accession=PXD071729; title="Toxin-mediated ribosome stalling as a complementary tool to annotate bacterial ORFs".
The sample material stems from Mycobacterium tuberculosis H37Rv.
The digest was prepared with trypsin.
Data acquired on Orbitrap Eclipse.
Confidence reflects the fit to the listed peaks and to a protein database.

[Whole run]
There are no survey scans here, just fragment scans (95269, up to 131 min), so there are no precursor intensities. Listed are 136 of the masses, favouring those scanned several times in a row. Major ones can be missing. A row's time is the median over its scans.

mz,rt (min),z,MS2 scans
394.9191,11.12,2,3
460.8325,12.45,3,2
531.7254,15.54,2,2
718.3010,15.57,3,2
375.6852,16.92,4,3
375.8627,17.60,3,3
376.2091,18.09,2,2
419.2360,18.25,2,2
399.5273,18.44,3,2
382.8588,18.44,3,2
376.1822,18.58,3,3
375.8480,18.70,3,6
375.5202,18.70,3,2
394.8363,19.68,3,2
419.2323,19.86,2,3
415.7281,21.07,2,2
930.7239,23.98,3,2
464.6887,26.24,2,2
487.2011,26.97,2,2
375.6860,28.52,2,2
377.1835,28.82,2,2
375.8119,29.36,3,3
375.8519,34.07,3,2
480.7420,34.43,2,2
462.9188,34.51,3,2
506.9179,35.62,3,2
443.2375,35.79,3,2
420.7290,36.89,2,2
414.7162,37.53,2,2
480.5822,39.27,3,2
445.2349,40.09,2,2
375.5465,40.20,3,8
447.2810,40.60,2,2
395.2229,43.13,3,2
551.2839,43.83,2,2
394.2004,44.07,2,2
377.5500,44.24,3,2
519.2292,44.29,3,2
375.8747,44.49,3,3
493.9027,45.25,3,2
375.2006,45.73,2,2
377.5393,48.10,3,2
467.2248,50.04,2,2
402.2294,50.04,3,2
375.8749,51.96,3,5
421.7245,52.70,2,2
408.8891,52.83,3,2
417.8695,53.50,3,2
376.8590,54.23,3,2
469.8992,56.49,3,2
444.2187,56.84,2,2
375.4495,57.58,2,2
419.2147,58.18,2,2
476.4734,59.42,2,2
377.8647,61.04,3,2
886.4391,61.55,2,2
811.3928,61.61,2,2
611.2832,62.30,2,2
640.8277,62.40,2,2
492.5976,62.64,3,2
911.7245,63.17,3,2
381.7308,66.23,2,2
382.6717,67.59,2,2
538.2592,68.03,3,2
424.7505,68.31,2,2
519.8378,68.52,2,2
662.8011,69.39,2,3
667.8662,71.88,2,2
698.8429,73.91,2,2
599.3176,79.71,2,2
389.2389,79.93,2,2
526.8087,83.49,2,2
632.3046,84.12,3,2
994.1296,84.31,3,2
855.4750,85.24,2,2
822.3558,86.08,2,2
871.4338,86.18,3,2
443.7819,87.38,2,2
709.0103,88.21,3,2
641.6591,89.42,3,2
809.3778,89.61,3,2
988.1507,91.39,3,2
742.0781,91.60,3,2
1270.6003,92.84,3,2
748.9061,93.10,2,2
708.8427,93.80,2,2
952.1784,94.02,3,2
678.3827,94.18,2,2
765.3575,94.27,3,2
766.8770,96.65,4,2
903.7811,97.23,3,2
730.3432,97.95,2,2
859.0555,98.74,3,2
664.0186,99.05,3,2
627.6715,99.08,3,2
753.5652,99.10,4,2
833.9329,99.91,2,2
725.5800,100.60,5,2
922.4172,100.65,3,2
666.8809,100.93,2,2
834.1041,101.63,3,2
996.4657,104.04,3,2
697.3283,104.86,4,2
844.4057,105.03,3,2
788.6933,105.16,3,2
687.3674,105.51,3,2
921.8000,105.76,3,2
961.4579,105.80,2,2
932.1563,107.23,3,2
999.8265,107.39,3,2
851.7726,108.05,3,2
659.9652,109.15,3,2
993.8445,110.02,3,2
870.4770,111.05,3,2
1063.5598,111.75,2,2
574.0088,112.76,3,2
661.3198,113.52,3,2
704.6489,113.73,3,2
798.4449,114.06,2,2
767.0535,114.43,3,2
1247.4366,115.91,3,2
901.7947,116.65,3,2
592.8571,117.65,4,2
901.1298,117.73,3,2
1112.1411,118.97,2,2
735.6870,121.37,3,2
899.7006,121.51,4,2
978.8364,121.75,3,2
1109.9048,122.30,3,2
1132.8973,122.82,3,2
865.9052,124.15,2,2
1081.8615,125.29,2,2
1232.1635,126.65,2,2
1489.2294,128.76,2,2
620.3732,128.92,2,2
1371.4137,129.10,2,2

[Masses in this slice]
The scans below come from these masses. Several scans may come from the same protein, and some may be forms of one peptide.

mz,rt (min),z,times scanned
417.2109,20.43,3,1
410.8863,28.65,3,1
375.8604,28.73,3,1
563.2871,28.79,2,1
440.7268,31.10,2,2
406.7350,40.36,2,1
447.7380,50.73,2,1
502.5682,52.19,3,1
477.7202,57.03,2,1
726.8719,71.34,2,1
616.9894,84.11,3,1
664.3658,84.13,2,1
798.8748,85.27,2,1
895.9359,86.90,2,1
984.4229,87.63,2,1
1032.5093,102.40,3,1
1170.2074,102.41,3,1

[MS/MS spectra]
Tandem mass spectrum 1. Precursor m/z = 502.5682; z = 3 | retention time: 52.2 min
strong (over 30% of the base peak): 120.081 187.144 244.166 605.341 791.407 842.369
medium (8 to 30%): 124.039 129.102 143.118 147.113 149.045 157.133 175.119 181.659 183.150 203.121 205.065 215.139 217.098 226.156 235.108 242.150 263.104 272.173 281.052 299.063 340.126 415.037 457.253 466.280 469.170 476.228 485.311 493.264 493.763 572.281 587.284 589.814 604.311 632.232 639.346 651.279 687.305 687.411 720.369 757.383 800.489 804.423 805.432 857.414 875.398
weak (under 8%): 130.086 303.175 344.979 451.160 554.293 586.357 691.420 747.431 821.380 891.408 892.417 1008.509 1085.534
Best hit: FDGTPLYEHSDPK 90%
Protein: 1,4-alpha-glucan branching enzyme GlgB (glgB, P9WN45)
Ion assignments: 147.11 (y1), 244.17 (y2), 875.40 (y7), 1085.53 (y9), 263.10 (b2), 129.10 (y1-H2O), 130.09 (y1-NH3), 226.16 (y2-H2O), 235.11 (a2), 340.13 (HSD internal), 469.17 (EHSD internal), 120.08 (immonium F)
Probable co-eluting peptide: GM[Oxidation]LTTPQLK/2 at m/z 502.78, with 205.07 (b2), 485.31 (y4), 586.36 (y5), 687.41 (y6), 800.49 (y7)

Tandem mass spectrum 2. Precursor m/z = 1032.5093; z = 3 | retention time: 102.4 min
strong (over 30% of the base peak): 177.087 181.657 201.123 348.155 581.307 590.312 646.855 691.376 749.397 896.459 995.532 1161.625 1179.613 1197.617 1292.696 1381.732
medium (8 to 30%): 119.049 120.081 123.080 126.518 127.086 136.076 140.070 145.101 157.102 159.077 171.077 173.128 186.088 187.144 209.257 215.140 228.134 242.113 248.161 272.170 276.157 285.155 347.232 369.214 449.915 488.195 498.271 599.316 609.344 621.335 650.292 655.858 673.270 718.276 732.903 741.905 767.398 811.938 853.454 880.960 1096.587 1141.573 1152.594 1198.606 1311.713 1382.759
Best hit: AAVIHEQFVTTLATSASSYADTEAANAVVTG 90%
Protein: PE family protein PE31 (PE31, I6YG87)
Ion assignments: 177.09 (y2), 276.16 (y3), 621.34 (b6), 749.40 (b7), 896.46 (b8), 995.53 (b9), 498.27 (b9²⁺), 1096.59 (b10), 1197.62 (b11), 599.32 (b11²⁺), 655.86 (b12²⁺), 1381.73 (b13), 691.38 (b13²⁺), 741.91 (b14²⁺), 159.08 (y2-H2O), 1179.61 (b11-H2O), 590.31 (b11-H2O²⁺), 1292.70 (b12-H2O), 646.86 (b12-H2O²⁺), 732.90 (b14-H2O²⁺), 811.94 (b16-H2O²⁺), 173.13 (VT-CO internal), 186.09 (AN internal), 187.14 (TL-CO internal), 201.12 (VT internal), 215.14 (TL internal), 285.16 (NAV internal), 120.08 (immonium F), 136.08 (immonium Y)

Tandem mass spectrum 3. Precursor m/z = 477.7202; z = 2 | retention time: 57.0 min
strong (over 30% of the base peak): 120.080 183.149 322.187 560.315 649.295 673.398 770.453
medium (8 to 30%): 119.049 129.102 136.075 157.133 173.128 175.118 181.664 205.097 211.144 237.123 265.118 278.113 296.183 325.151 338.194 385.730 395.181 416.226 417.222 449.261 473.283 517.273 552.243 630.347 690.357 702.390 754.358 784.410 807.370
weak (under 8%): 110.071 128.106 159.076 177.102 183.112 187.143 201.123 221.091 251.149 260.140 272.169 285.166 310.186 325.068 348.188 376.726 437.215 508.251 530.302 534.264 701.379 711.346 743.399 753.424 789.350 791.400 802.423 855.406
Best hit: FGTPDDFR 99%
Protein: 1,4-alpha-glucan branching enzyme GlgB (glgB, P9WN45)
Ion assignments: 175.12 (y1), 322.19 (y2), 437.22 (y3), 552.24 (y4), 649.30 (y5), 325.15 (y5²⁺), 807.37 (y7), 205.10 (b2), 789.35 (y7-H2O), 395.18 (y7-H2O²⁺), 177.10 (a2), 120.08 (immonium F)
Probable co-eluting peptide: RQPFTATITGSPR/3 at m/z 477.93, with 285.17 (b2), 416.23 (y4), 517.27 (y5), 701.38 (b6), 802.42 (b7)

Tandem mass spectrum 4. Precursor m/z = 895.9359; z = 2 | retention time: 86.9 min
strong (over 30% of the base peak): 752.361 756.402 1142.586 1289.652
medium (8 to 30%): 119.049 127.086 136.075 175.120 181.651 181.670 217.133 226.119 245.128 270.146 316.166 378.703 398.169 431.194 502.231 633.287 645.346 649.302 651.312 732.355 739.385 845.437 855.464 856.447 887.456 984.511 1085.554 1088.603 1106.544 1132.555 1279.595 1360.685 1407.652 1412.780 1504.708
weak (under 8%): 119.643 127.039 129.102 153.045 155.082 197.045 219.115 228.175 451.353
Best hit: ADPFAFGTEVPPQTASR 99%
Protein: 1,4-alpha-glucan branching enzyme GlgB (glgB, P9WN45)
Ion assignments: 175.12 (y1), 756.40 (y7), 855.46 (y8), 984.51 (y9), 1085.55 (y10), 1142.59 (y11), 1289.65 (y12), 1360.69 (y13), 431.19 (b4), 502.23 (b5), 649.30 (b6), 245.13 (y2-NH3), 316.17 (y3-NH3), 739.39 (y7-NH3), 219.12 (FA internal), 226.12 (PQ internal)

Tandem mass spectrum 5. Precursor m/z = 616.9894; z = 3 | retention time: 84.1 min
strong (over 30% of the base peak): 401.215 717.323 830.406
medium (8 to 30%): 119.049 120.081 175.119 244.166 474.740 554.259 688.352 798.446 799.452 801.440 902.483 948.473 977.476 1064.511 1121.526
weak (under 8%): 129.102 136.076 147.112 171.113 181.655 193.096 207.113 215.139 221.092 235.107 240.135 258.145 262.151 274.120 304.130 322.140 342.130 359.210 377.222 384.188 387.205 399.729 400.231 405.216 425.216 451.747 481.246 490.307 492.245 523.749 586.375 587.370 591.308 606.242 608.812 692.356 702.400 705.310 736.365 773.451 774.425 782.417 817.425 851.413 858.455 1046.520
Best hit: unidentified

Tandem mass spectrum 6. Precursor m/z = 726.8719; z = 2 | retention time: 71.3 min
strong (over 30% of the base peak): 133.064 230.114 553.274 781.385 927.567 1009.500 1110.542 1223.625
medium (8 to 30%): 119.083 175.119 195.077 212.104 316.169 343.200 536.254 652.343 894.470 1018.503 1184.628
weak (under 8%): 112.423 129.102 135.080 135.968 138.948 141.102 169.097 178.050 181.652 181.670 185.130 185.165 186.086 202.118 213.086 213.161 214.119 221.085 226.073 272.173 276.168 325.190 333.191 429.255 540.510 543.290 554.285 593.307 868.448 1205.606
Best hit: TQITDLEVGYSAR 99%
Protein: Ribonuclease VapC51 (vapC51, L0T5V6)
Ion assignments: 175.12 (y1), 333.19 (y3), 553.27 (y5), 652.34 (y6), 781.39 (y7), 894.47 (y8), 1009.50 (y9), 1110.54 (y10), 1223.63 (y11), 230.11 (b2), 343.20 (b3), 536.25 (y5-NH3), 1205.61 (y11-H2O), 212.10 (b2-H2O), 213.09 (b2-NH3), 325.19 (b3-H2O), 202.12 (a2)

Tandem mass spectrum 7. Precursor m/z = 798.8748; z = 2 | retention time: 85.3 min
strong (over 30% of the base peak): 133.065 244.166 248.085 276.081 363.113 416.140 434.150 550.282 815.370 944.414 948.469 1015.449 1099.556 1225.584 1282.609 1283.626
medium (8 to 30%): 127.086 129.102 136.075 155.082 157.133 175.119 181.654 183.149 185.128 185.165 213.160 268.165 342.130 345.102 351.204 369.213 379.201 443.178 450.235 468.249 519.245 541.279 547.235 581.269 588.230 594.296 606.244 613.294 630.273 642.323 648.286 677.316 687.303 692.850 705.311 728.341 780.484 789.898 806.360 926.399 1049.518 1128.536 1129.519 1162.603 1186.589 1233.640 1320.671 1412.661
Best hit: unknown
Part of the spectrum fits: LAEGPIAESFGYADR/2 at m/z 798.39, with 175.12 (y1), 185.13 (b2), 468.25 (b5), 581.27 (y5), 728.34 (y6), 815.37 (y7), 944.41 (y8), 1015.45 (y9), 1128.54 (y10), 1225.58 (y11), 1282.61 (y12)

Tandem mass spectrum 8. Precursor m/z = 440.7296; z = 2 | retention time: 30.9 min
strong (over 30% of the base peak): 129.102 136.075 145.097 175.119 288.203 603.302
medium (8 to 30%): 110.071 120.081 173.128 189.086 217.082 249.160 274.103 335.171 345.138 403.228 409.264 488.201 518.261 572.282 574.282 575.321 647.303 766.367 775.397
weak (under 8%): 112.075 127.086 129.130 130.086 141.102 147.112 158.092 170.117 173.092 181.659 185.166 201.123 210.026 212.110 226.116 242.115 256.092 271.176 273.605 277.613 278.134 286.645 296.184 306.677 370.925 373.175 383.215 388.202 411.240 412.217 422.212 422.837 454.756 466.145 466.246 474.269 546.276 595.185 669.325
Best hit: LYGYAHR with an M+1 precursor 85%
Ion assignments: 175.12 (y1), 383.22 (y3), 546.28 (y4), 603.30 (y5), 766.37 (y6), 158.09 (y1-NH3), 249.16 (a2), 110.07 (immonium H), 136.08 (immonium Y)

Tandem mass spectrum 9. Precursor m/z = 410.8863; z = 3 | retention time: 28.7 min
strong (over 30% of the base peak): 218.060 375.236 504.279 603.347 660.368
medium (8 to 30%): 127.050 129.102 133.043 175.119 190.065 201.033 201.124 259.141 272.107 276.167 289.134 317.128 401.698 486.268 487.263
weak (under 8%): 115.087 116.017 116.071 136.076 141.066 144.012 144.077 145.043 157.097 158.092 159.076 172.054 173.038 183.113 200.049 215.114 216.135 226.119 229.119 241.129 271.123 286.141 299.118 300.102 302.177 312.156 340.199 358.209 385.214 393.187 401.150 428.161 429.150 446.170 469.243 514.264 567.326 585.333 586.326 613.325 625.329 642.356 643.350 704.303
Best hit: none found
Part of the spectrum fits: C[Carbamidomethyl]GVEVTR/2 at m/z 410.70, with 175.12 (y1), 218.06 (b2), 276.17 (y2), 317.13 (b3), 375.24 (y3), 446.17 (b4), 504.28 (y4), 603.35 (y5), 660.37 (y6)

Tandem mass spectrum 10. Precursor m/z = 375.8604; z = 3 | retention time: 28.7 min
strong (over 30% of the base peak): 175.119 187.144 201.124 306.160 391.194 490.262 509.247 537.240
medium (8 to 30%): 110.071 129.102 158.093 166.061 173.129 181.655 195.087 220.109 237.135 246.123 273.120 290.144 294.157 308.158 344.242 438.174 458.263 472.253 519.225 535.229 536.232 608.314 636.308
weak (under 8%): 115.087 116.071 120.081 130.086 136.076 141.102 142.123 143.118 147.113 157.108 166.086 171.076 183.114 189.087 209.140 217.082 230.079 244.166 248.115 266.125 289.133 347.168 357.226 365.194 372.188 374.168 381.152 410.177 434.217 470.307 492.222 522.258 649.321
Best hit: VHGADGVVTDR 99%
Protein: 1,4-alpha-glucan branching enzyme GlgB (glgB, P9WN45)
Ion assignments: 175.12 (y1), 290.14 (y2), 391.19 (y3), 490.26 (y4), 237.14 (b2), 294.16 (b3), 365.19 (b4), 537.24 (b6), 636.31 (b7), 157.11 (y1-H2O), 158.09 (y1-NH3), 273.12 (y2-NH3), 374.17 (y3-NH3), 472.25 (y4-H2O), 372.19 (y7-H2O²⁺), 209.14 (a2), 509.25 (a6), 608.31 (a7), 173.13 (VT-CO internal), 183.11 (VT-H2O internal), 189.09 (TD-CO internal), 195.09 (HG internal), 201.12 (VT internal), 217.08 (TD internal), 266.13 (HGA internal), 381.15 (HGAD internal), 110.07 (immonium H)

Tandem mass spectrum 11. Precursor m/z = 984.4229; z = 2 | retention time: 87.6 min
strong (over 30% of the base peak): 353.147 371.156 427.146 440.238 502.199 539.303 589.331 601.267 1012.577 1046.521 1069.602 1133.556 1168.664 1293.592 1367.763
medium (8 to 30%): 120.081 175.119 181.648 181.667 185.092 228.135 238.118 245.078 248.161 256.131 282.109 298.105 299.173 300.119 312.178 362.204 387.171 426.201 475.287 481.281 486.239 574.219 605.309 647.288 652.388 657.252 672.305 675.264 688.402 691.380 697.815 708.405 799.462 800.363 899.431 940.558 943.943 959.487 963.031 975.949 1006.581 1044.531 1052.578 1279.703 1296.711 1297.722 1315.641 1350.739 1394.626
Best hit: [Gln->pyro-Glu]-QADEFTC[Carbamidomethyl]SSC[Carbamidomethyl]FLVQHR 99%
Protein: dUTPase (Rv2699c, I6YA17)
Ion assignments: 175.12 (y1), 312.18 (y2), 440.24 (y3), 539.30 (y4), 652.39 (y5), 799.46 (y6), 959.49 (y7), 1046.52 (y8), 1133.56 (y9), 1293.59 (y10), 647.29 (y10²⁺), 1394.63 (y11), 697.82 (y11²⁺), 298.11 (b3), 427.15 (b4), 574.22 (b5), 675.26 (b6), 657.25 (b6-H2O), 120.08 (immonium F)

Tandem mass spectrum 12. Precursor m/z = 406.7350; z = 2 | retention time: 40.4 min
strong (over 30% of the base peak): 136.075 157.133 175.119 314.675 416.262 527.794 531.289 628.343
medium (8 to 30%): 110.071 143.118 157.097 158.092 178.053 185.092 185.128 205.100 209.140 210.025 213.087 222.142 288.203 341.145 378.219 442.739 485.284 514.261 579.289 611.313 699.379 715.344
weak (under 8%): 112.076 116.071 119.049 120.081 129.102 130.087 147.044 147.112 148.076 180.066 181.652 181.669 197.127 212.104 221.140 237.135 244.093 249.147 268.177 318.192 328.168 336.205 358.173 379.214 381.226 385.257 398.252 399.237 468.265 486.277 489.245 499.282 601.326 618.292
Best hit: IAPDQLR 99%
Protein: HTH-type transcriptional regulator Rv2324 (Rv2324, P71888)
Ion assignments: 175.12 (y1), 288.20 (y2), 416.26 (y3), 531.29 (y4), 628.34 (y5), 314.68 (y5²⁺), 699.38 (y6), 185.13 (b2), 158.09 (y1-NH3), 398.25 (y3-H2O), 399.24 (y3-NH3), 514.26 (y4-NH3), 611.31 (y5-NH3), 157.13 (a2), 185.09 (PD-CO internal), 213.09 (PD internal), 244.09 (DQ internal), 341.15 (PDQ internal)

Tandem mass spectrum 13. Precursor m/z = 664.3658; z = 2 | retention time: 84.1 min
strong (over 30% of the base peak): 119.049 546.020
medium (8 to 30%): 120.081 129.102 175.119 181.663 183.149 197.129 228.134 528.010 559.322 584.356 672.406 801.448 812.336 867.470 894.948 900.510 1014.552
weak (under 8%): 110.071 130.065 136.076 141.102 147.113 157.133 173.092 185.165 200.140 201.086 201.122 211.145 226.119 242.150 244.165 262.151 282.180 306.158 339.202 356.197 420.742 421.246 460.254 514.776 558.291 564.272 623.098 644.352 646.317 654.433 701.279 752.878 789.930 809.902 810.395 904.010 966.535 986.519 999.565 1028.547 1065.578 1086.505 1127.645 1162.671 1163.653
Best hit: AELNVEIVAVDR 99%
Protein: ATP synthase epsilon chain (atpC, P9WPV1)
Ion assignments: 175.12 (y1), 460.25 (y4), 559.32 (y5), 672.41 (y6), 801.45 (y7), 900.51 (y8), 1014.55 (y9), 1127.65 (y10), 201.09 (b2), 173.09 (a2)

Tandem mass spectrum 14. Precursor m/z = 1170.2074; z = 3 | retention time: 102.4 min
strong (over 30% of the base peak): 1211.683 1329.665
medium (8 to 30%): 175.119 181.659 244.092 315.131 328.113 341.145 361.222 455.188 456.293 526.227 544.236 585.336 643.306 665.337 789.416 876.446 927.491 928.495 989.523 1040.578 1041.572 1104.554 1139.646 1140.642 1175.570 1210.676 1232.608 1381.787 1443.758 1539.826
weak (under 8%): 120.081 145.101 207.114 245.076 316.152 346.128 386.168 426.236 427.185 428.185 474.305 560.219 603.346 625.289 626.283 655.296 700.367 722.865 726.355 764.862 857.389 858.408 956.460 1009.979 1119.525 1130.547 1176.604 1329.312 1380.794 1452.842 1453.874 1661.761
Best hit: NEAASAVVDVDESESAESFELPGADLSGEELSVR 99%
Protein: dUTPase (Rv2699c, I6YA17)
Ion assignments: 175.12 (y1), 361.22 (y3), 474.31 (y4), 603.35 (y5), 789.42 (y7), 876.45 (y8), 989.52 (y9), 1104.55 (y10), 1175.57 (y11), 1232.61 (y12), 1329.67 (y13), 665.34 (y13²⁺), 244.09 (b2), 315.13 (b3), 386.17 (b4), 544.24 (b6), 643.31 (b7), 857.39 (b9), 956.46 (b10), 456.29 (y4-H2O), 585.34 (y5-H2O), 455.19 (b5-H2O), 526.23 (b6-H2O), 625.29 (b7-H2O), 626.28 (b7-NH3), 316.15 (DLS internal), 341.15 (PGAD internal), 120.08 (immonium F)
Probable co-eluting peptide: DETVDLQSAGIAVIQVDEPALR/2 at m/z 1170.11, with 245.08 (b2), 560.22 (b5), 700.37 (y6), 927.49 (y8), 1040.58 (y9), 1139.65 (y10), 1210.68 (y11), 1380.79 (y13)

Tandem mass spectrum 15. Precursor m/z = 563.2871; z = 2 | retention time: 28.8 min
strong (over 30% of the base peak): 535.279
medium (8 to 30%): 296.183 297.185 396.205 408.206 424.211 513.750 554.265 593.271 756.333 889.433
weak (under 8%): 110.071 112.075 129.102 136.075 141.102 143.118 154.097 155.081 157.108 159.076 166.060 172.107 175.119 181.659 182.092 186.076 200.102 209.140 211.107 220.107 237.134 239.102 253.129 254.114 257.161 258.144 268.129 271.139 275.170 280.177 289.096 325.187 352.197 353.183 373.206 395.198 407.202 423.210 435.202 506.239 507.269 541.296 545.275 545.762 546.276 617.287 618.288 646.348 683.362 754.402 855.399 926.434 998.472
Best hit: VHGADGVVTDR 90%
Protein: 1,4-alpha-glucan branching enzyme GlgB (glgB, P9WN45)
Ion assignments: 175.12 (y1), 646.35 (y6), 889.43 (y9), 513.75 (y10²⁺), 237.13 (b2), 157.11 (y1-H2O), 209.14 (a2), 110.07 (immonium H)
Probable co-eluting peptide: QAAVYSAC[Carbamidomethyl]QK/2 at m/z 563.27, with 200.10 (b2), 271.14 (b3), 275.17 (y2), 435.20 (y3), 506.24 (y4), 593.27 (y5), 756.33 (y6), 855.40 (y7), 926.43 (y8)

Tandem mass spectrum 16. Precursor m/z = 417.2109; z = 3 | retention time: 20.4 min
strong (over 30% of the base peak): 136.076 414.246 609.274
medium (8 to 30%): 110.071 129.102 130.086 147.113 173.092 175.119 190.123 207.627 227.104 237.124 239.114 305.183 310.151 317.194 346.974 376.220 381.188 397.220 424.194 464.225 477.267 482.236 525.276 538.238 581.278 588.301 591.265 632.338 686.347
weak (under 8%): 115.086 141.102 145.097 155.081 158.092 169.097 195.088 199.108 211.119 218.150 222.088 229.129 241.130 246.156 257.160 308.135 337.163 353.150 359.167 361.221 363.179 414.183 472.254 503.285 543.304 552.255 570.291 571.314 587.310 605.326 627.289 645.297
Best hit: THAATYQTASAK 99%
Protein: PE family protein PE31 (PE31, I6YG87)
Ion assignments: 147.11 (y1), 218.15 (y2), 305.18 (y3), 376.22 (y4), 477.27 (y5), 605.33 (y6), 239.11 (b2), 310.15 (b3), 381.19 (b4), 482.24 (b5), 645.30 (b6), 552.26 (b11²⁺), 129.10 (y1-H2O), 130.09 (y1-NH3), 587.31 (y6-H2O), 588.30 (y6-NH3), 363.18 (b4-H2O), 464.23 (b5-H2O), 627.29 (b6-H2O), 211.12 (a2), 110.07 (immonium H), 136.08 (immonium Y)

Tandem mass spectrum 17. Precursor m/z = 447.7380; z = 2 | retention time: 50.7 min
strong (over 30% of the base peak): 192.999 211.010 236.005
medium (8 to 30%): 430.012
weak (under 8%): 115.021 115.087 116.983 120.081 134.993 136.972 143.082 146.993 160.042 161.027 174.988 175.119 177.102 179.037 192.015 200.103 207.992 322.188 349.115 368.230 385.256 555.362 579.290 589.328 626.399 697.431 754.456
Best hit: GFTTVVDR 90%
Protein: HTH-type transcriptional regulator Rv2324 (Rv2324, P71888)
Ion assignments: 175.12 (y1), 589.33 (y5), 177.10 (a2), 120.08 (immonium F)

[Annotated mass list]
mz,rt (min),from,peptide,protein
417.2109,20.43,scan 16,THAATYQTASAK,PE31
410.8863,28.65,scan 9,unassigned,-
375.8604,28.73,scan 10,VHGADGVVTDR,glgB
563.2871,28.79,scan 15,VHGADGVVTDR,glgB
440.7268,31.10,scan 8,LYGYAHR with an M+1 precursor,-
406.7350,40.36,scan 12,IAPDQLR,Rv2324
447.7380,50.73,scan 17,GFTTVVDR,Rv2324
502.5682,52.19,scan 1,FDGTPLYEHSDPK,glgB
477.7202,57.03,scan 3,FGTPDDFR,glgB
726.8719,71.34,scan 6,TQITDLEVGYSAR,vapC51
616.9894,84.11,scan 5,unassigned,-
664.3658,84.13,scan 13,AELNVEIVAVDR,atpC
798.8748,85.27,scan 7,unassigned,-
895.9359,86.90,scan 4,ADPFAFGTEVPPQTASR,glgB
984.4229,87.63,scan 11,[Gln->pyro-Glu]-QADEFTC[Carbamidomethyl]SSC[Carbamidomethyl]FLVQHR,dUTPase (I6YA17)
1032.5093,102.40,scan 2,AAVIHEQFVTTLATSASSYADTEAANAVVTG,PE31
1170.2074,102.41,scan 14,NEAASAVVDVDESESAESFELPGADLSGEELSVR,dUTPase (I6YA17)

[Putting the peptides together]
- Scans 1, 3, 4, 10 and 15: 4 peptides of 1,4-alpha-glucan branching enzyme GlgB (glgB, P9WN45). These scans cover residues 201-228, 318-325 and 357-369 of its 731 residues.
- Scans 2 and 16: 2 peptides of PE family protein PE31 (PE31, I6YG87). These scans cover residues 56-98 of its 98 residues.
- Scans 11 and 14: 2 peptides of dUTPase (Rv2699c, I6YA17). These scans cover residues 29-62 and 67-82 of its 100 residues.
- Scans 12 and 17: 2 peptides of HTH-type transcriptional regulator Rv2324 (Rv2324, P71888). These scans cover residues 52-59 and 78-84 of its 148 residues.